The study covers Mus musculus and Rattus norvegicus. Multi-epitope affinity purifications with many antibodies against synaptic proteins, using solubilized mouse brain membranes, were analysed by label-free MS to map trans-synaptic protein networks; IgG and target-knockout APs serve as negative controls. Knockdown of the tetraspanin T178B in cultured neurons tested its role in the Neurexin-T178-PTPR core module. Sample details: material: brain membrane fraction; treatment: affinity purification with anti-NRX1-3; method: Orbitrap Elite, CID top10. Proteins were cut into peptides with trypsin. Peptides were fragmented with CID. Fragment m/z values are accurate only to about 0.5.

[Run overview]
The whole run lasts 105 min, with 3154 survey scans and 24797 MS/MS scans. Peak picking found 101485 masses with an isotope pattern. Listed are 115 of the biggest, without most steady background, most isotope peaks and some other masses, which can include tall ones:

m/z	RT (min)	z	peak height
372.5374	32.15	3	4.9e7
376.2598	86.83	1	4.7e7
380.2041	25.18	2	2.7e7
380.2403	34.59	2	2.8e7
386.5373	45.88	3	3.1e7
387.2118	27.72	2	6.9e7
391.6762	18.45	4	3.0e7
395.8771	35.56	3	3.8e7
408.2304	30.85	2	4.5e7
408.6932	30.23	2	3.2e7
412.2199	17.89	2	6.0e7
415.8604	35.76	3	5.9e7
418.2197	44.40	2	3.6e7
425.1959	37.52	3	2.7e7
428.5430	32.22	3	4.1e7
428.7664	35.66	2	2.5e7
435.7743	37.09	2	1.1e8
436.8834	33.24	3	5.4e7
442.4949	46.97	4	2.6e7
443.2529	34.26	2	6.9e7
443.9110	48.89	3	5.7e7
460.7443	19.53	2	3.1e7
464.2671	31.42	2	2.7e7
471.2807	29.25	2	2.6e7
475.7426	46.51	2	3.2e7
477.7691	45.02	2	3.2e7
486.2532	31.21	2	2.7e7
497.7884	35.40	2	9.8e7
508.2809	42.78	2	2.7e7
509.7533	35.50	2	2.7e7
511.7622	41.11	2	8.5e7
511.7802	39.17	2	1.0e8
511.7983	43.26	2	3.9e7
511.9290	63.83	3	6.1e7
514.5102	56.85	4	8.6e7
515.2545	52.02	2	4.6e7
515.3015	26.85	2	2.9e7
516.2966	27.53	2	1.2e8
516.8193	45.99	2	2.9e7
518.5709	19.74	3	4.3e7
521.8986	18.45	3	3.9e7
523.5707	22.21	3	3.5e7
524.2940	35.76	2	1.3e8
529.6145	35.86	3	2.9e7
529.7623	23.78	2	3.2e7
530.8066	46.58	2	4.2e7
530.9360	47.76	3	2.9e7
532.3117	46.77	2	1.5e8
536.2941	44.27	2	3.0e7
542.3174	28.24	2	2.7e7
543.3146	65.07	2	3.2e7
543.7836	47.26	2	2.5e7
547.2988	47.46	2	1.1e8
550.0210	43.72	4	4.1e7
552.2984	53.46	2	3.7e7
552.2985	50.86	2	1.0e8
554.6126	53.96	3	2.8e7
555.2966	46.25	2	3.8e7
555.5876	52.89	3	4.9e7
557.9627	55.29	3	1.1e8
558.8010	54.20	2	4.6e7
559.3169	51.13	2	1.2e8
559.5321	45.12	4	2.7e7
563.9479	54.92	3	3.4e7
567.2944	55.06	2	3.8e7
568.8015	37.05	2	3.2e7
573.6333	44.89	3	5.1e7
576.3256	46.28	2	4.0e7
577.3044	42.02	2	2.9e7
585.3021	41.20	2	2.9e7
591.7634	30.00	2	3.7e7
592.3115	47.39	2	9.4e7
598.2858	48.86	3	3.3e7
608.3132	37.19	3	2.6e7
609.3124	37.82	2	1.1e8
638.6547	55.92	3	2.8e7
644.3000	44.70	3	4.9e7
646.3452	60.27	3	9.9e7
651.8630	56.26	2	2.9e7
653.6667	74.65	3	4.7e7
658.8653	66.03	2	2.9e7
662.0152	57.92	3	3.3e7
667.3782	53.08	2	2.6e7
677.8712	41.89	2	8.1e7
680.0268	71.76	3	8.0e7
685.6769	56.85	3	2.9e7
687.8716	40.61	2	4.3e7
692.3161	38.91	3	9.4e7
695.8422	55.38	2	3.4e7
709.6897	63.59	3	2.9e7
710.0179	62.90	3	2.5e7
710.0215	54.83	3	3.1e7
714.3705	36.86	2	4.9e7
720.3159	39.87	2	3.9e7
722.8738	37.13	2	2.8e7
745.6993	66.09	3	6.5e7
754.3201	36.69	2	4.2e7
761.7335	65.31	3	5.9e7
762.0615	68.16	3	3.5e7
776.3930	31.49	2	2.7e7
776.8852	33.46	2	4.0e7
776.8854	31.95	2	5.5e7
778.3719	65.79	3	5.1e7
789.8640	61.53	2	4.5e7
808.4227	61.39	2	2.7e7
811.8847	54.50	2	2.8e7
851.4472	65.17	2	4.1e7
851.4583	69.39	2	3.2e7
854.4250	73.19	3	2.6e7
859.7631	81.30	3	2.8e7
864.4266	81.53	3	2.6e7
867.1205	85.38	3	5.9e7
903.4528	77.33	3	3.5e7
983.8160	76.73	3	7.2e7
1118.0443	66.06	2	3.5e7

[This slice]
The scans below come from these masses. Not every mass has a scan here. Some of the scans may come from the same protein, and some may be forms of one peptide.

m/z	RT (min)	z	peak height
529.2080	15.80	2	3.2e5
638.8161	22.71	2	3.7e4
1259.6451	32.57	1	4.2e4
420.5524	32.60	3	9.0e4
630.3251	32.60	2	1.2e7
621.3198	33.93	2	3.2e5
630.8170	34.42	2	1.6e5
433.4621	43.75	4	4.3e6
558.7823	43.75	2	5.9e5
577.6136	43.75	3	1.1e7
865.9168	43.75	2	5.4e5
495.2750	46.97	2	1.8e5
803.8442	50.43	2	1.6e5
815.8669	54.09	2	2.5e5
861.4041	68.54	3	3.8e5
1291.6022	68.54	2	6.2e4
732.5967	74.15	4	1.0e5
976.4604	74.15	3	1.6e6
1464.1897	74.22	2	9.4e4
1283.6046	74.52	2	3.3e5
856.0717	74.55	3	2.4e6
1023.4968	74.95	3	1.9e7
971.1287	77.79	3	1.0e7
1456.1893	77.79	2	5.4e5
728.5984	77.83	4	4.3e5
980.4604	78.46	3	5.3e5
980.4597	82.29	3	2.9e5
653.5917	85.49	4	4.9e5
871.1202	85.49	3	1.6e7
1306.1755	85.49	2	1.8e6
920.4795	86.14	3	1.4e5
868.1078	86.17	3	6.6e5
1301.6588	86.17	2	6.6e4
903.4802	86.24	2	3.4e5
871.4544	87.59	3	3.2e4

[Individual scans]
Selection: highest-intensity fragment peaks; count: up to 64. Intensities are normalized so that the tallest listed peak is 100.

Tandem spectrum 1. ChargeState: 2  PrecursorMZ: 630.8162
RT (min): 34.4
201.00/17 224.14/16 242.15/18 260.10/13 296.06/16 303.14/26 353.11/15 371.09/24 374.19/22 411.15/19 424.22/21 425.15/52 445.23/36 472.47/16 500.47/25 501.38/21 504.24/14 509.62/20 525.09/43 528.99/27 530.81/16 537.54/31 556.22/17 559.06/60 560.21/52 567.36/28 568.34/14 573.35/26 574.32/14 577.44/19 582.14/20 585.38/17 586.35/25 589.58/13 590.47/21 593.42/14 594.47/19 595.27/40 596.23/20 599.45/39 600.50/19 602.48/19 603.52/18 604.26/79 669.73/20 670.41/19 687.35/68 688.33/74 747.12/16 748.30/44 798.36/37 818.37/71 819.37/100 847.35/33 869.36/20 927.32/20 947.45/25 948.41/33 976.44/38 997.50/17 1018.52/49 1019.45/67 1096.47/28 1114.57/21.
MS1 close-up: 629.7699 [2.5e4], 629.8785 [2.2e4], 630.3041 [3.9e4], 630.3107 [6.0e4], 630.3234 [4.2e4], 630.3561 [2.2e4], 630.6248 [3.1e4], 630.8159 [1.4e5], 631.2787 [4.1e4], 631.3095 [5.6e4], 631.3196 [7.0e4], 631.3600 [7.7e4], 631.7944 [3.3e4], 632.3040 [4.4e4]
Ranking:
#1 QLAEMQN[Deamidated]AAGVK, fairly high
#2 QLAEMQ[Deamidated]NAAGVK, very low
From: Neurexin-3 (Nrxn3, Q6P9K9)
Peak identities, assuming the first: {"b2-18": 224.14, "b2": 242.15, "b3-17": 296.06, "y3": 303.14, "y4": 374.19, "b4-18": 424.22, "b4-17": 425.15, "y5": 445.23, "b5-17": 556.22, "b5": 573.35, "y7": 688.33, "b7-18": 798.36, "y8": 819.37, "b8-18": 869.36, "y9": 948.41, "b10-18": 997.50, "y10": 1019.45, "b11-18": 1096.47, "b11 or y11-18": 1114.57}

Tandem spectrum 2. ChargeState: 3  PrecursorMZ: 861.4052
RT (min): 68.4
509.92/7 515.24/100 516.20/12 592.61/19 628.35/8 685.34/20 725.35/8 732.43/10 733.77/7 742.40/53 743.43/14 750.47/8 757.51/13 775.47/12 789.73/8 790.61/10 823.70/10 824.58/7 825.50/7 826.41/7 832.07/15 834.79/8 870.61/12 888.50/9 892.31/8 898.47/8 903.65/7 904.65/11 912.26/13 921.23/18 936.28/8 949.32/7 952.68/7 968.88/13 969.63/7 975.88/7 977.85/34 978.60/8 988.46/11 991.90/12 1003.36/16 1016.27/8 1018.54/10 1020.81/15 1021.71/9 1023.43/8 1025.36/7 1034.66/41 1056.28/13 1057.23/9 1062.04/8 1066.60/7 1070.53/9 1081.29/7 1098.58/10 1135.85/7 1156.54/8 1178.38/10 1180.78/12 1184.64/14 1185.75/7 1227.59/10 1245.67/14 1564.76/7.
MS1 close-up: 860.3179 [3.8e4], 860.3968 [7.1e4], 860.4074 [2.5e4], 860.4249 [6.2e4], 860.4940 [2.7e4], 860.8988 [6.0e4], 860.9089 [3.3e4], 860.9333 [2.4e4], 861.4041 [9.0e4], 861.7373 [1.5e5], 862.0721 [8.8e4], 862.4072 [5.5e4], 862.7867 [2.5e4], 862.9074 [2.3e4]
Ranking:
#1 TASGESEILDLEGDM[Oxidation]YLGGLPENR, fairly high
From: Neurexin-3 (Nrxn3, Q6P9K9)
Peak identities: {"y9^2": 509.92, "y4": 515.24, "y4 isotope": 516.20, "y5": 628.35, "y6": 685.34, "y13^2": 733.77, "y7": 742.40, "y7 isotope": 743.43, "b8": 775.47, "y14^2": 790.61, "b9": 888.50, "y16^2": 904.65, "b17^2": 921.23, "b18^2": 949.32, "b19-18^2": 968.88, "b19^2": 977.85, "b10": 1003.36, "y9": 1018.54, "b20^2": 1034.66, "b11-18": 1098.58, "b12-18": 1227.59, "b12": 1245.67, "b15": 1564.76}

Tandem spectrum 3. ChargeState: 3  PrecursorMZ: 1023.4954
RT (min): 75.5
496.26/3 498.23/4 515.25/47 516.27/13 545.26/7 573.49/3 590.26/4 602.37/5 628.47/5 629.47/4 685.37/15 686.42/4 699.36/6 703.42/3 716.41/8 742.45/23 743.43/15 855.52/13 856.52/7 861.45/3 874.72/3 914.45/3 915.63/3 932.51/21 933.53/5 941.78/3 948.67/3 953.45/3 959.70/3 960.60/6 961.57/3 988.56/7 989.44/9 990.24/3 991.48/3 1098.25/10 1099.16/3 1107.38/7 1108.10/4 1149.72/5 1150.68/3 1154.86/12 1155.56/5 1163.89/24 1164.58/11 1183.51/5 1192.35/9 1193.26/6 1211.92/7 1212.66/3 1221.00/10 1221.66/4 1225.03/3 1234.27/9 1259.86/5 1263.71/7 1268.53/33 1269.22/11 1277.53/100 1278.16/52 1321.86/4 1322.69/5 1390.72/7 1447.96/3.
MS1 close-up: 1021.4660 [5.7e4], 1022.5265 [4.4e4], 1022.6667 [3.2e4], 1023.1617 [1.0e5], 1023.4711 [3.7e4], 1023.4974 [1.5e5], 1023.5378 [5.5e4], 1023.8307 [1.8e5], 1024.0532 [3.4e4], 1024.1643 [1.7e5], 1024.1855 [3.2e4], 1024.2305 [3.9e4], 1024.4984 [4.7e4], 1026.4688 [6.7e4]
Ranking: unknown

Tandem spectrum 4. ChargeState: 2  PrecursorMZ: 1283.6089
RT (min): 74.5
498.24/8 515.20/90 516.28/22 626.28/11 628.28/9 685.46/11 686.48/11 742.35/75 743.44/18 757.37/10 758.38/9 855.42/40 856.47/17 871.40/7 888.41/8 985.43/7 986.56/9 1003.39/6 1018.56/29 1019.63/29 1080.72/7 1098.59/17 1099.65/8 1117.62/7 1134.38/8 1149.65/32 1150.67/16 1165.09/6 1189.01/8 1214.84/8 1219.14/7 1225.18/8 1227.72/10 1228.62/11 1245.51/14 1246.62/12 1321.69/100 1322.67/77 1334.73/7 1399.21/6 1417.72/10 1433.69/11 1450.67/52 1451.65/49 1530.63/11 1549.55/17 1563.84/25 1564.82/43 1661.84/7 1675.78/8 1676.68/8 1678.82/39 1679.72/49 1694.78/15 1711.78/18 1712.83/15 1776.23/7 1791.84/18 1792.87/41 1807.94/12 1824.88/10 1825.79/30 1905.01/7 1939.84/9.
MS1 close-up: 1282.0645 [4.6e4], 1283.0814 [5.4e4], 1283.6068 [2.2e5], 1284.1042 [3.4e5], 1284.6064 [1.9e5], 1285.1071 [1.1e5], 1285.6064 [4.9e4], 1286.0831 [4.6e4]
Against scan 2, the neutral mass is about 15.99 Da lighter. The peaks in common include scan 2's b9, b10, b12, y5, y6, y7 and y9.
Ranking:
#1 TASGESEILDLEGDMYLGGLPENR, high
From: Neurexin-3 (Nrxn3, Q6P9K9)
Peak identities: {"y4-17": 498.24, "y4 or b6-18": 515.20, "y5": 628.28, "y6": 685.46, "y7": 742.35, "y7 isotope": 743.44, "b8-18": 757.37, "y8": 855.42, "y8 isotope": 856.47, "b9-17": 871.40, "b9": 888.41, "b10-18": 985.43, "b10": 1003.39, "y9": 1018.56, "b11-18": 1098.59, "b11-18 isotope": 1099.65, "y10": 1149.65, "y10 isotope": 1150.67, "b12-18": 1227.72, "b12": 1245.51, "y12": 1321.69, "y12 isotope": 1322.67, "b14": 1417.72, "y13-17": 1433.69, "y13": 1450.67, "y13 isotope": 1451.65, "b15-18": 1530.63, "y14": 1563.84, "y15-17": 1661.84, "y15": 1678.82, "y15 isotope": 1679.72, "b16": 1711.78, "b16 isotope": 1712.83, "y16": 1791.84, "b17": 1824.88, "y17": 1905.01}

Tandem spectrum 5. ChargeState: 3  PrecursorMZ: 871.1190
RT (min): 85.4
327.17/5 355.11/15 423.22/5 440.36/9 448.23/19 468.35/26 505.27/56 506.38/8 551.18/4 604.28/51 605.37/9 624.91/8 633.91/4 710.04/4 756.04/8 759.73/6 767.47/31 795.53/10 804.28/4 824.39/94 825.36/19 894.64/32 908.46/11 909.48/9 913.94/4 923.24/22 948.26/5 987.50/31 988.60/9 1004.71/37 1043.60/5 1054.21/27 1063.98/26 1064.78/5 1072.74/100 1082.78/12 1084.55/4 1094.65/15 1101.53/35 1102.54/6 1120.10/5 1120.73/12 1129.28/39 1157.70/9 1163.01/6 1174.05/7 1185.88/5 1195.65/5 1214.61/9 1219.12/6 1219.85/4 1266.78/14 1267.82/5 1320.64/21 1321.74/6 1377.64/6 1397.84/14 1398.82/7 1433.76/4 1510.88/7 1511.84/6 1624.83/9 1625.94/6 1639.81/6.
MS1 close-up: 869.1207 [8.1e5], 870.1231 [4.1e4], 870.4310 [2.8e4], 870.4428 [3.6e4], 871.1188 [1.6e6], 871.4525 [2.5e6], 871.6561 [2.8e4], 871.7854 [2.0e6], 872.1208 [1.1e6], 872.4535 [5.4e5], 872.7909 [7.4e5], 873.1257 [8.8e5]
Ranking:
#1 AGLILPTELWTAMLNYGYVGC[Carbamidomethyl]IR, high
From: Neurexin-3 (Nrxn3, Q6P9K9)
Peak identities: {"b4": 355.11, "a5": 440.36, "y3": 448.23, "b5": 468.35, "y4": 505.27, "y4 isotope": 506.38, "y5": 604.28, "y5 isotope": 605.37, "b12-18^2": 624.91, "b12^2": 633.91, "b14^2": 756.04, "y6": 767.47, "b8": 795.53, "y7": 824.39, "y7 isotope": 825.36, "b16^2": 894.64, "b9": 908.46, "b17-18^2": 913.94, "b17^2": 923.24, "y8": 987.50, "y8 isotope": 988.60, "b18^2": 1004.71, "b19^2": 1054.21, "y18-17^2 or y18-18^2": 1063.98, "y18^2": 1072.74, "b20^2": 1082.78, "y9-17": 1084.55, "b10": 1094.65, "y9": 1101.53, "y9 isotope": 1102.54, "y19-18^2": 1120.10, "y19^2": 1129.28, "y20^2": 1185.88, "b11": 1195.65, "y10": 1214.61, "b22^2": 1219.12, "b12": 1266.78, "b12 isotope": 1267.82, "b13": 1397.84, "b13 isotope": 1398.82, "b14": 1510.88, "b14 isotope": 1511.84, "b15": 1624.83, "b15 isotope": 1625.94}

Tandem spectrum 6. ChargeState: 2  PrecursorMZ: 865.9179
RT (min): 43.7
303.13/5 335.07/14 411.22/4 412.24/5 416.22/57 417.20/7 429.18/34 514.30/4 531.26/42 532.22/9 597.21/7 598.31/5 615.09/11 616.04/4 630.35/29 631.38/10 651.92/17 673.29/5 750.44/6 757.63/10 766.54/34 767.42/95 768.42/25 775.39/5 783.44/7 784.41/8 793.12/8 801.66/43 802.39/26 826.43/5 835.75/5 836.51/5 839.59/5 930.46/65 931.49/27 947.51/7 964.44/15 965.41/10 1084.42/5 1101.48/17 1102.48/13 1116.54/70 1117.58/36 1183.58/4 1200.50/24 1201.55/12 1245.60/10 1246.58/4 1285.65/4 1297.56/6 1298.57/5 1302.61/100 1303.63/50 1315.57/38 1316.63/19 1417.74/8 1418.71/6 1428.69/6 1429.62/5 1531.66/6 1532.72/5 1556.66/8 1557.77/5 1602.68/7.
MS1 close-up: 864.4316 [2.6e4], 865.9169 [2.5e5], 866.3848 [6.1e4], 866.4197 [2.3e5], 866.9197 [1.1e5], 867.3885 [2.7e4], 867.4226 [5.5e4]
Ranking:
#1 KANDGEWYHVDIQR, high
From: Neurexin-3 (Nrxn3, Q6P9K9)
Peak identities: {"y2": 303.13, "b4-18": 411.22, "b4-17": 412.24, "y3": 416.22, "y3 isotope": 417.20, "b4": 429.18, "y4-17": 514.30, "y4": 531.26, "y4 isotope": 532.22, "b6-18": 597.21, "y5": 630.35, "y5 isotope": 631.38, "y10^2": 651.92, "y6-17": 750.44, "y12^2": 766.54, "y6": 767.42, "y6 isotope": 768.42, "b7-18": 783.44, "b7-17": 784.41, "y13-18^2": 793.12, "y13^2": 801.66, "y7": 930.46, "y7 isotope": 931.49, "b8-17": 947.51, "b8": 964.44, "b8 isotope": 965.41, "b9-17": 1084.42, "b9": 1101.48, "b9 isotope": 1102.48, "y8": 1116.54, "y8 isotope": 1117.58, "b10-17": 1183.58, "b10": 1200.50, "b10 isotope": 1201.55, "y9": 1245.60, "y9 isotope": 1246.58, "y10-17": 1285.65, "b11-18": 1297.56, "y10": 1302.61, "y10 isotope": 1303.63, "b11": 1315.57, "b11 isotope": 1316.63, "y11": 1417.74, "y11 isotope": 1418.71, "b12": 1428.69, "b12 isotope": 1429.62, "y12": 1531.66, "y12 isotope": 1532.72, "b13": 1556.66, "b13 isotope": 1557.77, "y13": 1602.68}

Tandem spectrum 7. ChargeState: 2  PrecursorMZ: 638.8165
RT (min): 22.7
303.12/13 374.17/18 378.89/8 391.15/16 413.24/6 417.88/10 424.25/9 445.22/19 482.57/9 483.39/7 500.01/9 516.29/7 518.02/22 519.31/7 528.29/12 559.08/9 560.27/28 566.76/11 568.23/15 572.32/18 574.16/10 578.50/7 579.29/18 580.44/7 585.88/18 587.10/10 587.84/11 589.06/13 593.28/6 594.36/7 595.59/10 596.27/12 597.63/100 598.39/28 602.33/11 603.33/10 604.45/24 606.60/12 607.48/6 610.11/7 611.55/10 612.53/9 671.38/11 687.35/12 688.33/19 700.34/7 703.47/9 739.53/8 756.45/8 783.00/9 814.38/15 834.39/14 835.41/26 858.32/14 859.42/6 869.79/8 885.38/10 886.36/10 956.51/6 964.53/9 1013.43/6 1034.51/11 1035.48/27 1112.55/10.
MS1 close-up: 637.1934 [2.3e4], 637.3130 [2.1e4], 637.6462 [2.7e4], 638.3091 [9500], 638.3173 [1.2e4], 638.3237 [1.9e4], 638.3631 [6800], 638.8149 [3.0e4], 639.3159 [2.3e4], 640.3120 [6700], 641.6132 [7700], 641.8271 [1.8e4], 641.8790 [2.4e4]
Relative to scan 1, the neutral mass is about 16.00 Da heavier. Shared peaks include that scan's y3, y4, y5 and y7. Moved by the same mass: that scan's y8 to 835.41, y9 to 964.53, y10 to 1035.48.
Ranking:
#1 QLAEM[Oxidation]QN[Deamidated]AAGVK, fairly high
#2 QLAEM[Oxidation]Q[Deamidated]NAAGVK, very low
From: Neurexin-3 (Nrxn3, Q6P9K9)
Peak identities, assuming the first: {"y3": 303.12, "y4": 374.17, "b4-18": 424.25, "y5": 445.22, "y6": 560.27, "y7": 688.33, "b6-17": 700.34, "b7-18": 814.38, "y8": 835.41, "b8-18": 885.38, "b8-17": 886.36, "b9-18": 956.51, "y9": 964.53, "b10-18": 1013.43, "y10": 1035.48, "b11-18": 1112.55}

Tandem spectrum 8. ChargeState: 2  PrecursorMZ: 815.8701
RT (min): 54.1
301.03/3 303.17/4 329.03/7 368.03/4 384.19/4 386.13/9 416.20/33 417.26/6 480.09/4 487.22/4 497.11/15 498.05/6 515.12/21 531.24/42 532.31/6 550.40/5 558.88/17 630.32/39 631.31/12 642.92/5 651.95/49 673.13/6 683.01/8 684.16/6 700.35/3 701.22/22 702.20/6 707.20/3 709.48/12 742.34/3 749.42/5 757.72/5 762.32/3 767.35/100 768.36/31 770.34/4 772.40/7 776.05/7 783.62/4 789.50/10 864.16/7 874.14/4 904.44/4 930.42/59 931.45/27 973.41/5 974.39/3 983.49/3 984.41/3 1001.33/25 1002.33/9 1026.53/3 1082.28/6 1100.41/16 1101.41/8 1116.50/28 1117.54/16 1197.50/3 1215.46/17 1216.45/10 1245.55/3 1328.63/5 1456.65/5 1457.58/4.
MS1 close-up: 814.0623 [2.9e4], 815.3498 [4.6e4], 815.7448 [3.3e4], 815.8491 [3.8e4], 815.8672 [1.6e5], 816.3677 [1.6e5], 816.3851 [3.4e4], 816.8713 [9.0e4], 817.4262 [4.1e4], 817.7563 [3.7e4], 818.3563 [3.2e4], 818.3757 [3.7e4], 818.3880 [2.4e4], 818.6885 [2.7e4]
Relative to scan 6, this peptide measures about 100.10 Da lighter. The peaks in common include scan 6's y3, y4, y5, y6, y7, y8, y9 and y10^2. Shifted by that mass: that scan's b4 to 329.03 (b3 here), b8 to 864.16 (b7 here), b9 to 1001.33 (b8 here), b10 to 1100.41 (b9 here), b11 to 1215.46 (b10 here).
Ranking:
#1 [Formyl]-ANDGEWYHVDIQR, fairly high
From: Neurexin-3 (Nrxn3, Q6P9K9)
Peak identities: {"a3": 301.03, "y2": 303.17, "b3": 329.03, "b4-18": 368.03, "y6^2": 384.19, "b4": 386.13, "y3": 416.20, "y3 isotope": 417.26, "a5": 487.22, "b5-18": 497.11, "b5": 515.12, "y4": 531.24, "y4 isotope": 532.31, "y8^2": 558.88, "y5": 630.32, "y5 isotope": 631.31, "y10^2": 651.95, "b6": 701.22, "b6 isotope": 702.20, "y11^2": 709.48, "y6-18": 749.42, "y6": 767.35, "y6 isotope": 768.36, "b7": 864.16, "y7": 930.42, "y7 isotope": 931.45, "a8": 973.41, "b8-17": 984.41, "b8": 1001.33, "b8 isotope": 1002.33, "b9": 1100.41, "b9 isotope": 1101.41, "y8": 1116.50, "y8 isotope": 1117.54, "b10-18": 1197.50, "b10": 1215.46, "b10 isotope": 1216.45, "y9": 1245.55, "b11": 1328.63, "b12": 1456.65, "b12 isotope": 1457.58}

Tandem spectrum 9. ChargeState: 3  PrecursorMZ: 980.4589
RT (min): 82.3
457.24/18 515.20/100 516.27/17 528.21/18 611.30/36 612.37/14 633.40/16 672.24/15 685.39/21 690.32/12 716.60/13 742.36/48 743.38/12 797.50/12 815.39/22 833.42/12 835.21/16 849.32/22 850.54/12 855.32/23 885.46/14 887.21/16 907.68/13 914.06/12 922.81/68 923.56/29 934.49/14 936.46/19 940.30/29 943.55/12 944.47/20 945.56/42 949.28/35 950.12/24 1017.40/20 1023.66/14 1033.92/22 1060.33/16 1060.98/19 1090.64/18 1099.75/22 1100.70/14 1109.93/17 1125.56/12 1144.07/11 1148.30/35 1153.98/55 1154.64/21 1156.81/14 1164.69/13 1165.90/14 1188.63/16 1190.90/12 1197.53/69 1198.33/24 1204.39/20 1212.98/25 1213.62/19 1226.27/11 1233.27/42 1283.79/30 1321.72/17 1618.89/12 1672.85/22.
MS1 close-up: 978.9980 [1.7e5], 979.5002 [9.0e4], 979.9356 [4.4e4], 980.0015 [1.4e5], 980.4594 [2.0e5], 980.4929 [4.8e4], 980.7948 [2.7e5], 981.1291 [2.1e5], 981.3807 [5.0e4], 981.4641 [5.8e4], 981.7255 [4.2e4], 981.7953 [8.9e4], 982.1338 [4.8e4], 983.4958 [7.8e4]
Relative to scan 4, the neutral mass is about 373.15 Da heavier. Recurring here: scan 4's y6, y7, y8 and y12. Shifted by that mass: scan 4's b12 to 1618.89 (b15 here).
Ranking:
#1 [Formyl]-TPFTASGESEILDLEGDMYLGGLPENR, medium
#2 T[Formyl]PFTASGESEILDLEGDMYLGGLPENR, very low
#3 TPFT[Formyl]ASGESEILDLEGDMYLGGLPENR, very low
From: Neurexin-3 (Nrxn3, Q6P9K9)
Peak identities, assuming the first: {"b4-18": 457.24, "y4": 515.20, "y4 isotope": 516.27, "b5-18": 528.21, "y5-17": 611.30, "y5-17 isotope": 612.37, "b7-18": 672.24, "y6": 685.39, "b7": 690.32, "y7": 742.36, "y7 isotope": 743.38, "y8": 855.32, "b10-18 or y18^2": 1017.40, "b19-18^2": 1033.92, "y19^2": 1060.98, "b20-18^2": 1090.64, "b20^2": 1099.75, "y20^2": 1125.56, "b11": 1148.30, "y21^2": 1153.98, "b22^2": 1156.81, "y22^2": 1197.53, "b23^2": 1212.98, "y23^2": 1233.27, "y24^2": 1283.79, "y12": 1321.72, "b15": 1618.89}

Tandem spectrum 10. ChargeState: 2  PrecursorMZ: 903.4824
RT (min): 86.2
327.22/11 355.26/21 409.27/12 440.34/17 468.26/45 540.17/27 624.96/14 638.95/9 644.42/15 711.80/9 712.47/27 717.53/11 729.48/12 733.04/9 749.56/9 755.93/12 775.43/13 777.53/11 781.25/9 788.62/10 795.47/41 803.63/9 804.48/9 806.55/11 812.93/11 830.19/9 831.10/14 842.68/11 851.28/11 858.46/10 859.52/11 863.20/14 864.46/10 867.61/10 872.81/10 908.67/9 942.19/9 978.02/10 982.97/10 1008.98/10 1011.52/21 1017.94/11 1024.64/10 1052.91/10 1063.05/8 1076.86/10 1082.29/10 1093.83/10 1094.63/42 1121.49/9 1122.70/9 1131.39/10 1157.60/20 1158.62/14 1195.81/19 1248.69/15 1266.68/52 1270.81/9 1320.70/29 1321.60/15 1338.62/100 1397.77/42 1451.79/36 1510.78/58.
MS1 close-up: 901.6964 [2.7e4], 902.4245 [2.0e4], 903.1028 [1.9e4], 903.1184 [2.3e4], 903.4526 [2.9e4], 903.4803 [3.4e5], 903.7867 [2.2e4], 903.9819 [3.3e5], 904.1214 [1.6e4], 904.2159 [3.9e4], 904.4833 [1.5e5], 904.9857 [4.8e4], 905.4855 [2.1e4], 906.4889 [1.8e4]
Against scan 5, this peptide measures about 805.38 Da lighter. Recurring here: scan 5's b5, b8, b9, b10, b11, b12, b13 and b14. Shifted by that mass: scan 5's y10 to 409.27 (y3 here).
Ranking:
#1 AGLILPTELWTAMLNY, high
From: Neurexin-3 (Nrxn3, Q6P9K9)
Peak identities: {"a4": 327.22, "b4": 355.26, "y3": 409.27, "a5": 440.34, "b5": 468.26, "y4": 540.17, "y6": 712.47, "b8-18": 777.53, "b8": 795.47, "b9": 908.67, "y8": 1011.52, "b10": 1094.63, "b11": 1195.81, "b12-18": 1248.69, "b12": 1266.68, "y11": 1338.62, "b13": 1397.77, "y12": 1451.79, "b14": 1510.78}

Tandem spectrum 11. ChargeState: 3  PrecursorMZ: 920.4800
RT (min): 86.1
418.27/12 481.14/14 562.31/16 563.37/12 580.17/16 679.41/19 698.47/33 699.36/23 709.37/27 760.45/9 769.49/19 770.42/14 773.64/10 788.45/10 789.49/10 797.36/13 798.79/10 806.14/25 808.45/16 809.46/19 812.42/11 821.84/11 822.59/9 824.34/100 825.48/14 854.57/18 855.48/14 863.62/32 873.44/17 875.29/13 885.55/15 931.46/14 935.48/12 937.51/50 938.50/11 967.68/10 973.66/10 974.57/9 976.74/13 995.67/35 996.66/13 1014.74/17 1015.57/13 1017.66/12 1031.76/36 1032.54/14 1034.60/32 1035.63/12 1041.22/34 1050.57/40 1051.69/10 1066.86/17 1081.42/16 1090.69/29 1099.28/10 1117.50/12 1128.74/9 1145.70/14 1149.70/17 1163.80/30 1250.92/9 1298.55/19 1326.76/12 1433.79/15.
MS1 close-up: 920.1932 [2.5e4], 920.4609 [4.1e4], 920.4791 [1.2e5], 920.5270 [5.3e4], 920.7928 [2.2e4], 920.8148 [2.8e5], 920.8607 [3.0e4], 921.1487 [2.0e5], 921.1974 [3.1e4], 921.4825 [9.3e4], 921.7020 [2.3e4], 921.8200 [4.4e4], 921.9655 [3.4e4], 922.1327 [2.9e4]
Ranking:
#1 VDFFAVELLDGNLYLLLDM[Oxidation]GSGTIK, high
From: Neurexin-3 (Nrxn3, Q6P9K9)
Peak identities: {"y4": 418.27, "y6 or b5-18": 562.31, "b6": 679.41, "y7": 709.37, "y15^2": 806.14, "b7": 808.45, "y8": 824.34, "y8 isotope": 825.48, "y16^2": 863.62, "y9": 937.51, "y9 isotope": 938.50, "y18-18^2": 967.68, "y18^2": 976.74, "b9": 1034.60, "b9 isotope": 1035.63, "y19^2": 1041.22, "y10": 1050.57, "y10 isotope": 1051.69, "y20^2 or b19-18^2": 1090.69, "y11-18": 1145.70, "b10": 1149.70, "y11": 1163.80, "b23^2": 1250.92, "y12": 1326.76, "b13": 1433.79}

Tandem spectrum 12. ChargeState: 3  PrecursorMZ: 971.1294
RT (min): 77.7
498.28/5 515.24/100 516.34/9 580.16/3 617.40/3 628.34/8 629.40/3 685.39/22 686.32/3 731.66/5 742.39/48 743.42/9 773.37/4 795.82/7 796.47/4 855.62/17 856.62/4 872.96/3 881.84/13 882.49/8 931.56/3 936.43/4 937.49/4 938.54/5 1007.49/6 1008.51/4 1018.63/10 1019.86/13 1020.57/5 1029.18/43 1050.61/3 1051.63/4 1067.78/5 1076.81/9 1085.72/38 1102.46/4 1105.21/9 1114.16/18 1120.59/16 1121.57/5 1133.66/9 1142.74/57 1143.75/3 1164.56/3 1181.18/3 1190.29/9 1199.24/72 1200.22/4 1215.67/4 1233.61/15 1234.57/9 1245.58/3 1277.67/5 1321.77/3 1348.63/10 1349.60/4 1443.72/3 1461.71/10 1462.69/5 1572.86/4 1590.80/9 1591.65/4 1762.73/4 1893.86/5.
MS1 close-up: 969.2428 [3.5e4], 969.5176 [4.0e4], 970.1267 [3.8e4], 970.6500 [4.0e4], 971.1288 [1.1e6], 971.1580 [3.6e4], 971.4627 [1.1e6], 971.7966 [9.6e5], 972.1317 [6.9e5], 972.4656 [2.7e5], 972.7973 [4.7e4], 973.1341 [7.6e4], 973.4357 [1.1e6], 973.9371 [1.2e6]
Compared with scan 4, this peptide measures about 345.16 Da heavier. Recurring here: that scan's y5, y6, y7, y8, y9 and y12. Shifted by that mass: scan 4's b9 to 1233.61 (b12 here), b10 to 1348.63 (b13 here), b12 to 1590.80 (b15 here), b14 to 1762.73 (b17 here).
Ranking:
#1 TPFTASGESEILDLEGDMYLGGLPENR, high
From: Neurexin-3 (Nrxn3, Q6P9K9)
Peak identities: {"y4-17": 498.28, "y4": 515.24, "y4 isotope": 516.34, "y5": 628.34, "y5 isotope": 629.40, "y6": 685.39, "y6 isotope": 686.32, "y7": 742.39, "y7 isotope": 743.42, "b15^2": 795.82, "y8": 855.62, "y8 isotope": 856.62, "b17-18^2": 872.96, "b17^2": 881.84, "b18-18^2": 938.54, "b10": 1007.49, "y9": 1018.63, "b19-18^2": 1019.86, "b19^2": 1029.18, "b20-18^2": 1076.81, "b20^2": 1085.72, "b11-18": 1102.46, "b21-18^2": 1105.21, "b21^2": 1114.16, "b11": 1120.59, "b11 isotope": 1121.57, "b22-18^2": 1133.66, "b22^2": 1142.74, "b23-18^2": 1190.29, "b23^2": 1199.24, "b12-18": 1215.67, "b12": 1233.61, "b12 isotope": 1234.57, "y12": 1321.77, "b13": 1348.63, "b13 isotope": 1349.60, "b14-18": 1443.72, "b14": 1461.71, "b14 isotope": 1462.69, "b15": 1590.80, "b15 isotope": 1591.65, "b17": 1762.73, "b18": 1893.86}

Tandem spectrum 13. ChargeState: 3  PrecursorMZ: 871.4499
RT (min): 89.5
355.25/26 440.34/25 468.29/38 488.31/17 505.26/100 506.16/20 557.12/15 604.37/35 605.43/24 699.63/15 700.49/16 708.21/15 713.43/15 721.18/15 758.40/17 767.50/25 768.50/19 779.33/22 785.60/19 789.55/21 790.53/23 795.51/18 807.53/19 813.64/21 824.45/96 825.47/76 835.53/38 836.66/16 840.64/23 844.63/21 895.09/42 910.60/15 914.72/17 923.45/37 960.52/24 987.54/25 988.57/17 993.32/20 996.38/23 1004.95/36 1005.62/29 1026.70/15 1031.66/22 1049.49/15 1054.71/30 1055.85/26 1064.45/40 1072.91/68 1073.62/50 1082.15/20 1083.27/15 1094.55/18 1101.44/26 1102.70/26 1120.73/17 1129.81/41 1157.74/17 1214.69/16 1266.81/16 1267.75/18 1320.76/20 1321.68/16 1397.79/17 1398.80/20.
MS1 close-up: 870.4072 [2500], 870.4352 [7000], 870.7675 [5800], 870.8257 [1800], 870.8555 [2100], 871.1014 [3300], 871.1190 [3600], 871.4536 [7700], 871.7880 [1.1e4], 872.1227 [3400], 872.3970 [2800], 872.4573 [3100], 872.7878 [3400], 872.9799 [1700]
Compared with scan 5, the neutral mass is about 0.99 Da heavier. Shared peaks include scan 5's b17^2, b18^2, b19^2, y4, y5, y7, y8 and y18^2.
Ranking:
#1 AGLILPTELWTAMLN[Deamidated]YGYVGC[Carbamidomethyl]IR, fairly high
From: Neurexin-3 (Nrxn3, Q6P9K9)
Peak identities: {"b4": 355.25, "a5": 440.34, "b5": 468.29, "y4-17": 488.31, "y4": 505.26, "y4 isotope": 506.16, "y5": 604.37, "b13^2": 699.63, "y6 or a8": 767.50, "b8": 795.51, "b15^2": 813.64, "y7": 824.45, "b16^2": 895.09, "b17-18^2": 914.72, "b17^2": 923.45, "y8": 987.54, "y8 isotope": 988.57, "b18^2": 1004.95, "b19^2": 1054.71, "y18^2": 1072.91, "b10": 1094.55, "y19-18^2": 1120.73, "y19^2": 1129.81, "b12": 1266.81, "b13": 1397.79}

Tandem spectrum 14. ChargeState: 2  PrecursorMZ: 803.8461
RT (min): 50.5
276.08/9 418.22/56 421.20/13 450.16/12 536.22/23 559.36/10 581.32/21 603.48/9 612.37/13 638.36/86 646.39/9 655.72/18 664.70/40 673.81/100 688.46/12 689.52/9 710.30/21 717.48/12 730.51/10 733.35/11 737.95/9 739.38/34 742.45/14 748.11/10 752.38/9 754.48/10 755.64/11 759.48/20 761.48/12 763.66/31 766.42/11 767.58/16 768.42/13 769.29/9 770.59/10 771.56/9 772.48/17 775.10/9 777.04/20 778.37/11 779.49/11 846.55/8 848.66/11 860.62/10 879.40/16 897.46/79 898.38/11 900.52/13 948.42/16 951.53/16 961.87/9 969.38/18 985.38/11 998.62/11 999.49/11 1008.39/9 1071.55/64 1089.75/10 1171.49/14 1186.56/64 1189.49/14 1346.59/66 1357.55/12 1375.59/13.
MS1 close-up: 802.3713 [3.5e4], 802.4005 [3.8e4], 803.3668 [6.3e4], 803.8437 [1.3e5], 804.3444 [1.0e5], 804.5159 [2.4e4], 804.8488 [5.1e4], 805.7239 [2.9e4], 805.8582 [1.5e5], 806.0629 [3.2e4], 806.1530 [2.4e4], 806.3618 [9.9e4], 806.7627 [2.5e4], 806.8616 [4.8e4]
Ranking:
#1 FIC[Carbamidomethyl]DC[Propionamide]TGTGYWGR, fairly high
From: Neurexin-3 (Nrxn3, Q6P9K9)
Peak identities: {"y3": 418.22, "b3": 421.20, "b4": 536.22, "y4": 581.32, "y5": 638.36, "y11^2": 673.81, "b5": 710.30, "y12^2": 730.51, "y6": 739.38, "y7-18": 778.37, "y8-18": 879.40, "y8": 897.46, "y8 isotope": 898.38, "b8": 969.38, "b9-18": 1008.39, "y9": 1071.55, "b10-18": 1171.49, "y10": 1186.56, "b10": 1189.49, "y11": 1346.59, "b11-18": 1357.55, "b11": 1375.59}

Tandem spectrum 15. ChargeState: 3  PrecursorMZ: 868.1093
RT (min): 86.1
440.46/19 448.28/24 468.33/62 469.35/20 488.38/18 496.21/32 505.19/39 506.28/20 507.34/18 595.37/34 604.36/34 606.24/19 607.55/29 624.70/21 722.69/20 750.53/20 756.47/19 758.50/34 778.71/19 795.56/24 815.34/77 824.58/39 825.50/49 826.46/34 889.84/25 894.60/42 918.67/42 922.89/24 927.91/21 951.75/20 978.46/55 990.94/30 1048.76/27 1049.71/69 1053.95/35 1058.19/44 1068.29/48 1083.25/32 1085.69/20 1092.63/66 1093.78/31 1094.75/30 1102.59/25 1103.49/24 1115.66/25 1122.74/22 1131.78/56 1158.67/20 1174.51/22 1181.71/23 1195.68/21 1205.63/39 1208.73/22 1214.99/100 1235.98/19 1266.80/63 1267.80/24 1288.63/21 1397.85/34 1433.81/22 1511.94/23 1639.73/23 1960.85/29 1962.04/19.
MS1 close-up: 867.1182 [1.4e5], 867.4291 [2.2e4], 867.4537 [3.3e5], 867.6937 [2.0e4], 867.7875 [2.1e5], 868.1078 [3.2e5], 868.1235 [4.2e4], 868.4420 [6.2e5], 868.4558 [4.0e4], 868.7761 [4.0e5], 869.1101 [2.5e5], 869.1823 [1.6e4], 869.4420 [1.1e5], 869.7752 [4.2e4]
Against scan 5, the neutral mass is about 9.03 Da lighter. Shared peaks include that scan's b5, b8, b11, b12, b13, b16^2, b17^2 and b19^2. Shifted by that mass, divided by the ion's charge: that scan's b22^2 to 1214.99, y4 to 496.21, y5 to 595.37, y6 to 758.50, y7 to 815.34.
Ranking:
#1 AGLILPTELWTAMLNYGYVGC[Trioxidation]IR, fairly high
From: Neurexin-3 (Nrxn3, Q6P9K9)
Peak identities: {"a5": 440.46, "b5": 468.33, "b5 isotope": 469.35, "y4": 496.21, "y5": 595.37, "y6": 758.50, "b8": 795.56, "y7": 815.34, "b16^2": 894.60, "b17^2": 922.89, "y8": 978.46, "b19^2": 1053.95, "y18^2": 1068.29, "y9": 1092.63, "y9 isotope": 1093.78, "y19-18^2": 1115.66, "b11": 1195.68, "y10": 1205.63, "b22^2": 1214.99, "b12": 1266.80, "b12 isotope": 1267.80, "b13": 1397.85}

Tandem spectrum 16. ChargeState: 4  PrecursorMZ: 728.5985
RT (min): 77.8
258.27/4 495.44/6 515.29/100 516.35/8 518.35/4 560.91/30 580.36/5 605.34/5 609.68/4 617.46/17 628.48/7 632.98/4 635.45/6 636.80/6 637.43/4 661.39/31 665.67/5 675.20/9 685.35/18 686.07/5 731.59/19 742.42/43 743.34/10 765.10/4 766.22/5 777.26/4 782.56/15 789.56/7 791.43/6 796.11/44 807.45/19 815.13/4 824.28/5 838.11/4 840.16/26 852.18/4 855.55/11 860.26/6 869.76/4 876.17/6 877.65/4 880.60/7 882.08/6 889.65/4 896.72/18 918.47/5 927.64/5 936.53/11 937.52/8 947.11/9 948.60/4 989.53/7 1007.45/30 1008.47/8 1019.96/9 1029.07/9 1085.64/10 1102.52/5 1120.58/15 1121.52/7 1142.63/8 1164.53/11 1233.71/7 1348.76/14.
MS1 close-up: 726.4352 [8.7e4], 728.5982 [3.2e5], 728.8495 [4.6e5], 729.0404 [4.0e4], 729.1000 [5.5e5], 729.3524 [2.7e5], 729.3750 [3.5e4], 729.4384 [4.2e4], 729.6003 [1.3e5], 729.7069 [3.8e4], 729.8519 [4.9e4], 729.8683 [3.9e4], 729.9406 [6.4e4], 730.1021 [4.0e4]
Same neutral mass as scan 12, in a different charge state and at about the same time. Recurring here: that scan's b19^2, b20^2, b22^2, y4, y5, y6, y7 and y8.
Ranking:
#1 TPFTASGESEILDLEGDMYLGGLPENR, high
From: Neurexin-3 (Nrxn3, Q6P9K9)
Peak identities: {"y4^2": 258.27, "y4": 515.29, "y4 isotope": 516.35, "b5": 518.35, "b11^2": 560.91, "b6": 605.34, "b12^2": 617.46, "y5": 628.48, "y11^2": 632.98, "y12^2": 661.39, "b13^2": 675.20, "y6": 685.35, "b14^2": 731.59, "y7": 742.42, "y7 isotope": 743.34, "y14^2": 782.56, "b8": 791.43, "b15^2": 796.11, "y15^2": 840.16, "y8": 855.55, "b17^2": 882.08, "y16^2": 896.72, "b10-18": 989.53, "b10": 1007.45, "b19-18^2": 1019.96, "b19^2": 1029.07, "b20^2": 1085.64, "b11-18": 1102.52, "b11": 1120.58, "b11 isotope": 1121.52, "b22^2": 1142.63, "b12": 1233.71, "b13": 1348.76}

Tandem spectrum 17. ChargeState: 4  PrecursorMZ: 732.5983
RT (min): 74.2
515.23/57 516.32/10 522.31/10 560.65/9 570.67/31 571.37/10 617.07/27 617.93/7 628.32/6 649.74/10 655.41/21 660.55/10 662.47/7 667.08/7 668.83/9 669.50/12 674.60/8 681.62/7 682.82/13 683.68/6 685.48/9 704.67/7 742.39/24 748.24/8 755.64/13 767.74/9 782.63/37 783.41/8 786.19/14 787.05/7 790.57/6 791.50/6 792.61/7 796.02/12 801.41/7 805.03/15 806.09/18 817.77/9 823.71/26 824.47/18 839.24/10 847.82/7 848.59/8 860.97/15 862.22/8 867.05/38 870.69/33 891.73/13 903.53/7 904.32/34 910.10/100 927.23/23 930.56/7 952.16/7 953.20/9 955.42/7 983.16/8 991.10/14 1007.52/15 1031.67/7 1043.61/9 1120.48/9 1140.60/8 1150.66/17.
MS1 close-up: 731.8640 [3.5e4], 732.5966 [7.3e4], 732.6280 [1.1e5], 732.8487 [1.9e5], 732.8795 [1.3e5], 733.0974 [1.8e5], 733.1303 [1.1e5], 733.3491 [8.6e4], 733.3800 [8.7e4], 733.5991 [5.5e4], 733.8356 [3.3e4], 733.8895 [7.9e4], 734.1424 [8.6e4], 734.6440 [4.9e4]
Compared with scan 12, the neutral mass is about 16.00 Da heavier. The peaks in common include that scan's b10, b11, b15^2, y4, y5, y6 and y7. Shifted by that mass, divided by the ion's charge: that scan's b22^2 to 1150.66.
Ranking:
#1 TPFTASGESEILDLEGDM[Oxidation]YLGGLPENR, fairly high
From: Neurexin-3 (Nrxn3, Q6P9K9)
Peak identities: {"y4": 515.23, "y4 isotope": 516.32, "y5": 628.32, "b7": 662.47, "y12^2": 669.50, "y6": 685.48, "y7": 742.39, "y14^2": 790.57, "b15^2": 796.02, "y15^2": 847.82, "y16^2": 904.32, "b18^2": 955.42, "b10": 1007.52, "b11": 1120.48, "b22^2": 1150.66}

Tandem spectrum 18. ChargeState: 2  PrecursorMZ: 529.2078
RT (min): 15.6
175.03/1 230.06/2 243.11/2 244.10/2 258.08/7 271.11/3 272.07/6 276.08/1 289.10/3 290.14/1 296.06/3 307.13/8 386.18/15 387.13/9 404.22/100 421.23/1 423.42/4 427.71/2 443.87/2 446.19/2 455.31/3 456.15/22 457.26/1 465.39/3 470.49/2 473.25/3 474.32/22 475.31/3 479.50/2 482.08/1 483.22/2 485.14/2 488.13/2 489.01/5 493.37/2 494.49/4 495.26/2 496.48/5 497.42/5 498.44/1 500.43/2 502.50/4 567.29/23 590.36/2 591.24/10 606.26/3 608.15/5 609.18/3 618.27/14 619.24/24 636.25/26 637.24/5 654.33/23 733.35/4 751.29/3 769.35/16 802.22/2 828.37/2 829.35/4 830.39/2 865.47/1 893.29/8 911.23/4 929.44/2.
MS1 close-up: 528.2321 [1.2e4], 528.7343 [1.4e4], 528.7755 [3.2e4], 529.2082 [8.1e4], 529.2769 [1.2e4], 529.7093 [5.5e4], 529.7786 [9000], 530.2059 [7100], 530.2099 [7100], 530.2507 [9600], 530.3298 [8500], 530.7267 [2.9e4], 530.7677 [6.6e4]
Ranking:
#1 QC[Carbamidomethyl]DSYPC[Carbamidomethyl]K, high
From: Neurexin-3 (Nrxn3, Q6P9K9)
Peak identities: {"b2-18": 271.11, "b2-17": 272.07, "b2": 289.10, "y2": 307.13, "b3-18 or y3-18": 386.18, "y3": 404.22, "y7^2": 465.39, "b4-18": 473.25, "y4": 567.29, "b5-18": 636.25, "y5": 654.33, "b6-18": 733.35, "y6": 769.35, "b7-18": 893.29}

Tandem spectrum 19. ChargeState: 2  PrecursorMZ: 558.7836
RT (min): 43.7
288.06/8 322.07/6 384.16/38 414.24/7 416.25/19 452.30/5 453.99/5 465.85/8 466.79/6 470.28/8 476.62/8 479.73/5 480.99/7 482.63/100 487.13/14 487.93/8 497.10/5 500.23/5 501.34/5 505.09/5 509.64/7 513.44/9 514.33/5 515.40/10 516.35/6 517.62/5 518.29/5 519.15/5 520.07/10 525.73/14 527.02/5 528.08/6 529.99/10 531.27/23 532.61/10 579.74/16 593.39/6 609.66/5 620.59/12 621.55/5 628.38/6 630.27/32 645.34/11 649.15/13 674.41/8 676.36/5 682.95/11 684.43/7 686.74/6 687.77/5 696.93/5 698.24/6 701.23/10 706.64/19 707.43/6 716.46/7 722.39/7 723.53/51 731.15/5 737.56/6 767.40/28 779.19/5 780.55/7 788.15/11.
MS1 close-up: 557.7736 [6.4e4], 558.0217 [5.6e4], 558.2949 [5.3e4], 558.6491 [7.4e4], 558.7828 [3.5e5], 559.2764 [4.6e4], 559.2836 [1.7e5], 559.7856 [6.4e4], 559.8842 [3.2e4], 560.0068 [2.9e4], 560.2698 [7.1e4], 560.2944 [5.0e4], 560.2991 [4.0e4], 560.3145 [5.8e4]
Compared with scan 6, this peptide measures about 614.27 Da lighter. The two peak together, so the shorter may have broken off the longer in the ion source. Shared peaks include that scan's y3, y4, y5 and y6. Moved by the same mass: that scan's b9 to 487.13 (b3 here), b11 to 701.23 (b5 here).
Ranking:
#1 WYHVDIQR, high
From: Neurexin-3 (Nrxn3, Q6P9K9)
Peak identities: {"a2": 322.07, "y6^2": 384.16, "y3": 416.25, "y7^2": 465.85, "b3": 487.13, "y4": 531.27, "y5": 630.27, "b5": 701.23, "y6": 767.40}

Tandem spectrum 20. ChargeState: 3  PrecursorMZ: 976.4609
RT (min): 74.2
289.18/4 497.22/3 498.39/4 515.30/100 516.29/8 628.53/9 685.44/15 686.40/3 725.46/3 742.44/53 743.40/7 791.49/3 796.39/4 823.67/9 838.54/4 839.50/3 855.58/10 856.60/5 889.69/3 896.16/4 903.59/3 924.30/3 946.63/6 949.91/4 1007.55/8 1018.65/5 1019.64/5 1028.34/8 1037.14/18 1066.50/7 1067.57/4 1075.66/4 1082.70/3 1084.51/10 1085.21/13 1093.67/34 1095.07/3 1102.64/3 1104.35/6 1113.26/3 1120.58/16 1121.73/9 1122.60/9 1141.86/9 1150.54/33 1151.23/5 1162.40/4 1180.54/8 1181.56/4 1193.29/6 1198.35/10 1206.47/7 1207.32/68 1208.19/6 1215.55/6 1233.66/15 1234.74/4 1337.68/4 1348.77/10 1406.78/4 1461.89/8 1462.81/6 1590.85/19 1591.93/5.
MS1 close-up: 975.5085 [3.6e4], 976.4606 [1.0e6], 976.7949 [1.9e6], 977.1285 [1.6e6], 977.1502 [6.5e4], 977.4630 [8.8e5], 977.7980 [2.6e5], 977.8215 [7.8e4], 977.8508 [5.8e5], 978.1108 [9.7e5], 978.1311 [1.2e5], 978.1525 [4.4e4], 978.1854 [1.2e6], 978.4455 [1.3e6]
The same neutral mass as scan 17, in a different charge state and at about the same time. Recurring here: that scan's b10, b11, b22^2, y4, y5, y6 and y7.
Ranking:
#1 TPFTASGESEILDLEGDM[Oxidation]YLGGLPENR, high
From: Neurexin-3 (Nrxn3, Q6P9K9)
Peak identities: {"y2": 289.18, "y4-17": 498.39, "y4": 515.30, "y4 isotope": 516.29, "y5": 628.53, "y6": 685.44, "y6 isotope": 686.40, "y7": 742.44, "y7 isotope": 743.40, "b8": 791.49, "y8-17": 838.54, "y8": 855.58, "y8 isotope": 856.60, "b18-18^2": 946.63, "b10": 1007.55, "y9": 1018.65, "b19^2": 1037.14, "b20-18^2": 1084.51, "b20^2": 1093.67, "b11-18": 1102.64, "b21-18^2": 1113.26, "b11": 1120.58, "b11 isotope": 1121.73, "b22-18^2": 1141.86, "b22^2": 1150.54, "y21^2": 1162.40, "b23-18^2": 1198.35, "b23^2": 1207.32, "b12": 1233.66, "b12 isotope": 1234.74, "y12": 1337.68, "b13": 1348.77, "b14": 1461.89, "b14 isotope": 1462.81, "b15": 1590.85, "b15 isotope": 1591.93}

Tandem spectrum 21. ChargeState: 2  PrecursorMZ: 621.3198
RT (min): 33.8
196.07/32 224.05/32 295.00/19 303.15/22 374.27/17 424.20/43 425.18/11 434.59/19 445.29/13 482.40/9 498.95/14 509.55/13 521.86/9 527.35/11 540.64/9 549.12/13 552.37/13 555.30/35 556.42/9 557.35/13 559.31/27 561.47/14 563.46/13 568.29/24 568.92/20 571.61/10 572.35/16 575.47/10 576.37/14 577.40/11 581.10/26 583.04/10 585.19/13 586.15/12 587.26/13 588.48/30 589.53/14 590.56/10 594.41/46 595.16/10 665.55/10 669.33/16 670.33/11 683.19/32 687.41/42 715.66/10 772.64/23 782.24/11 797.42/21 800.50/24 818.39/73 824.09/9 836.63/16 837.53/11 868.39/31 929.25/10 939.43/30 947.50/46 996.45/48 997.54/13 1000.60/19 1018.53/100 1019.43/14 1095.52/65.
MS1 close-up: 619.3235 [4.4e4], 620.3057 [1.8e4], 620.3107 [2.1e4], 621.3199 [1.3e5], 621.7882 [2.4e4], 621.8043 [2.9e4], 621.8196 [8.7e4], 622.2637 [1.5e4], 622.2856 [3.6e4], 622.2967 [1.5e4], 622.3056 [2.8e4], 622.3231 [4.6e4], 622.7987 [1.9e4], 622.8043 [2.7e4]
Ranking: no reliable match

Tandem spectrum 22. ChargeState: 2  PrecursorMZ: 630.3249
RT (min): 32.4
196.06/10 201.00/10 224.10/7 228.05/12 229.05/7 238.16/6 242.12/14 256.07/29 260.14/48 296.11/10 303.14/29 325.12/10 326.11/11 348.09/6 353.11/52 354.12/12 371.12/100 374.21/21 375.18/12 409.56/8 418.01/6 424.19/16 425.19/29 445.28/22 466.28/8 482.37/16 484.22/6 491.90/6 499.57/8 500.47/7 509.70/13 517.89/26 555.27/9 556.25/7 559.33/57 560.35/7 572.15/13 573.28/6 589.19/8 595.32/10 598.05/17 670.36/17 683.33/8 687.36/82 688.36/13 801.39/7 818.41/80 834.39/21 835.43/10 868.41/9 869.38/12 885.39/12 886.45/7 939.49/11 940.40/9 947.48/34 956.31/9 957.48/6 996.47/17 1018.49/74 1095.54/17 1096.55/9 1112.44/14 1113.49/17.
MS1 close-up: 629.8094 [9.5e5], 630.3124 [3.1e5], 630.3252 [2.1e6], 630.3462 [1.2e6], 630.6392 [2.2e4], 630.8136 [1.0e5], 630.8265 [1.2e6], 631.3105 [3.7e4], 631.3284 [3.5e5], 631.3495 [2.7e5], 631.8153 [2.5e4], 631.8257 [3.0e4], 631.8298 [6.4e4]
Against scan 1, this peptide measures about 0.98 Da lighter. Recurring here: scan 1's b2, b5, y3, y4 and y5.
Ranking:
#1 QLAEMQNAAGVK, high
From: Neurexin-3 (Nrxn3, Q6P9K9)
Peak identities: {"b2-18": 224.10, "b2": 242.12, "b3-17": 296.11, "y3": 303.14, "y4": 374.21, "b4-18": 424.19, "b4-17": 425.19, "y5": 445.28, "y10^2": 509.70, "b5-18": 555.27, "y6": 559.33, "y6 isotope": 560.35, "b5": 573.28, "y7-17": 670.36, "b6-18": 683.33, "y7": 687.36, "y7 isotope": 688.36, "y8-17": 801.39, "y8": 818.41, "b8-18": 868.41, "b8-17": 869.38, "b9-18": 939.49, "y9": 947.48, "b9": 957.48, "b10-18": 996.47, "y10": 1018.49, "b11-18": 1095.54, "b11-18 isotope": 1096.55, "b11": 1113.49}

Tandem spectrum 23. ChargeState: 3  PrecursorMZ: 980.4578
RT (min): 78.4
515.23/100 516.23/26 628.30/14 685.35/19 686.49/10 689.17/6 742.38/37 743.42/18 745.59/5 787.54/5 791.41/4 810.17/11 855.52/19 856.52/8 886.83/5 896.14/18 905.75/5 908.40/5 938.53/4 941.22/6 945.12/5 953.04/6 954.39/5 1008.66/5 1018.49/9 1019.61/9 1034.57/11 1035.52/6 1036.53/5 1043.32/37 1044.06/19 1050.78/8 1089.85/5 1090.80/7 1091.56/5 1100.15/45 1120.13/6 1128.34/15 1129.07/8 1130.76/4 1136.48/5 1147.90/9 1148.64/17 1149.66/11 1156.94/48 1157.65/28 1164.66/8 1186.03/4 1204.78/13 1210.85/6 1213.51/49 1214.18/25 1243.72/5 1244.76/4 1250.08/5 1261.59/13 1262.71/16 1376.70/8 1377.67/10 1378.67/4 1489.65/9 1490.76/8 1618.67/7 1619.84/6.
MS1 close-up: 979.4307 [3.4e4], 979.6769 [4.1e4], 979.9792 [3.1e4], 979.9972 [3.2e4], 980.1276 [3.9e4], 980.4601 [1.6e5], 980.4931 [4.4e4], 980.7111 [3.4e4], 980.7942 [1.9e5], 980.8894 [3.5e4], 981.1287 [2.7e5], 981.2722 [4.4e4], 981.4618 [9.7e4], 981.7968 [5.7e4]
Against scan 12, the neutral mass is about 27.99 Da heavier. Shared peaks include that scan's y4, y5, y6, y7, y8 and y9. Moved by the same mass, divided by the ion's charge: scan 12's b11 to 1148.64, b13 to 1376.70, b14 to 1489.65, b15 to 1618.67, b15^2 to 810.17.
Ranking:
#1 TPFTASGES[Formyl]EILDLEGDMYLGGLPENR, low
#2 TPFTAS[Formyl]GESEILDLEGDMYLGGLPENR, very low
#3 [Formyl]-TPFTASGESEILDLEGDMYLGGLPENR, very low
#4 T[Formyl]PFTASGESEILDLEGDMYLGGLPENR, very low
From: Neurexin-3 (Nrxn3, Q6P9K9), if the peptide is right
Peak identities, assuming the first: {"y4": 515.23, "y4 isotope": 516.23, "y5": 628.30, "y6": 685.35, "y6 isotope": 686.49, "y7": 742.38, "y7 isotope": 743.42, "b14^2": 745.59, "b8": 791.41, "b15^2": 810.17, "y8": 855.52, "y8 isotope": 856.52, "b17^2": 896.14, "y18-18^2": 1008.66, "y9": 1018.49, "b19^2": 1043.32, "b21^2": 1128.34, "b11": 1148.64, "b22^2": 1156.94, "b23^2": 1213.51, "b12 or b24^2": 1261.59, "b13": 1376.70, "b14": 1489.65, "b14 isotope": 1490.76, "b15": 1618.67, "b15 isotope": 1619.84}

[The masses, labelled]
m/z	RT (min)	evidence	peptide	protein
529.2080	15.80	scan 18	QC[Carbamidomethyl]DSYPC[Carbamidomethyl]K	Nrxn3
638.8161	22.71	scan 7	QLAEM[Oxidation]QN[Deamidated]AAGVK (site uncertain)	Nrxn3
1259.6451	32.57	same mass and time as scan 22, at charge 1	QLAEMQNAAGVK	Nrxn3
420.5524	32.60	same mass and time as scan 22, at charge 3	QLAEMQNAAGVK	Nrxn3
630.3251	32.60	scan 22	QLAEMQNAAGVK	Nrxn3
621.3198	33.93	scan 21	unknown	-
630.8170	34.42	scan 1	QLAEMQN[Deamidated]AAGVK (site uncertain)	Nrxn3
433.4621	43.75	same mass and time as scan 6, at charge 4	KANDGEWYHVDIQR	Nrxn3
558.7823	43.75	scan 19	WYHVDIQR	Nrxn3
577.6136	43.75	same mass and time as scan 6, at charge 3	KANDGEWYHVDIQR	Nrxn3
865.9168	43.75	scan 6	KANDGEWYHVDIQR	Nrxn3
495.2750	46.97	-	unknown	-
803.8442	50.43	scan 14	FIC[Carbamidomethyl]DC[Propionamide]TGTGYWGR	Nrxn3
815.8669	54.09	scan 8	[Formyl]-ANDGEWYHVDIQR	Nrxn3
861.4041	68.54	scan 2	TASGESEILDLEGDM[Oxidation]YLGGLPENR	Nrxn3
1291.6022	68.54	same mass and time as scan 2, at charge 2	TASGESEILDLEGDM[Oxidation]YLGGLPENR	Nrxn3
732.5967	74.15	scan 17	TPFTASGESEILDLEGDM[Oxidation]YLGGLPENR	Nrxn3
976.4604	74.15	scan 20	TPFTASGESEILDLEGDM[Oxidation]YLGGLPENR	Nrxn3
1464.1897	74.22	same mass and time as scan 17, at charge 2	TPFTASGESEILDLEGDM[Oxidation]YLGGLPENR	Nrxn3
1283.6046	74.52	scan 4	TASGESEILDLEGDMYLGGLPENR	Nrxn3
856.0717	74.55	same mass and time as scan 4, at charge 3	TASGESEILDLEGDMYLGGLPENR	Nrxn3
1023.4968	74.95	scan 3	unknown	-
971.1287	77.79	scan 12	TPFTASGESEILDLEGDMYLGGLPENR	Nrxn3
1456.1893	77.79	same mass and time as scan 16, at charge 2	TPFTASGESEILDLEGDMYLGGLPENR	Nrxn3
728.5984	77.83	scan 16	TPFTASGESEILDLEGDMYLGGLPENR	Nrxn3
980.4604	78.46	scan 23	TPFTASGES[Formyl]EILDLEGDMYLGGLPENR (uncertain)	Nrxn3, if the peptide is right
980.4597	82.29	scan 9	[Formyl]-TPFTASGESEILDLEGDMYLGGLPENR (site uncertain)	Nrxn3
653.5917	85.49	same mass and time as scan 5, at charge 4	AGLILPTELWTAMLNYGYVGC[Carbamidomethyl]IR	Nrxn3
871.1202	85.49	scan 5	AGLILPTELWTAMLNYGYVGC[Carbamidomethyl]IR	Nrxn3
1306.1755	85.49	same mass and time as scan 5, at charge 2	AGLILPTELWTAMLNYGYVGC[Carbamidomethyl]IR	Nrxn3
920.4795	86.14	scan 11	VDFFAVELLDGNLYLLLDM[Oxidation]GSGTIK	Nrxn3
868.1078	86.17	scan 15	AGLILPTELWTAMLNYGYVGC[Trioxidation]IR	Nrxn3
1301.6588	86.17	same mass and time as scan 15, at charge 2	AGLILPTELWTAMLNYGYVGC[Trioxidation]IR	Nrxn3
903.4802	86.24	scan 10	AGLILPTELWTAMLNY	Nrxn3
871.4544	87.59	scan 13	AGLILPTELWTAMLN[Deamidated]YGYVGC[Carbamidomethyl]IR	Nrxn3

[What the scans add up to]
- Scans 1, 2, 4, 5, 6, 7, 8, 9, 10, 11, 12, 13, 14, 15, 16, 17, 18, 19, 20 and 22: 11 peptides of Neurexin-3 (Nrxn3, Q6P9K9). These scans cover residues 505-529, 536-549, 563-612, 625-636, 646-653 and 665-677 of its 1571 residues. Scan 23 may belong here too.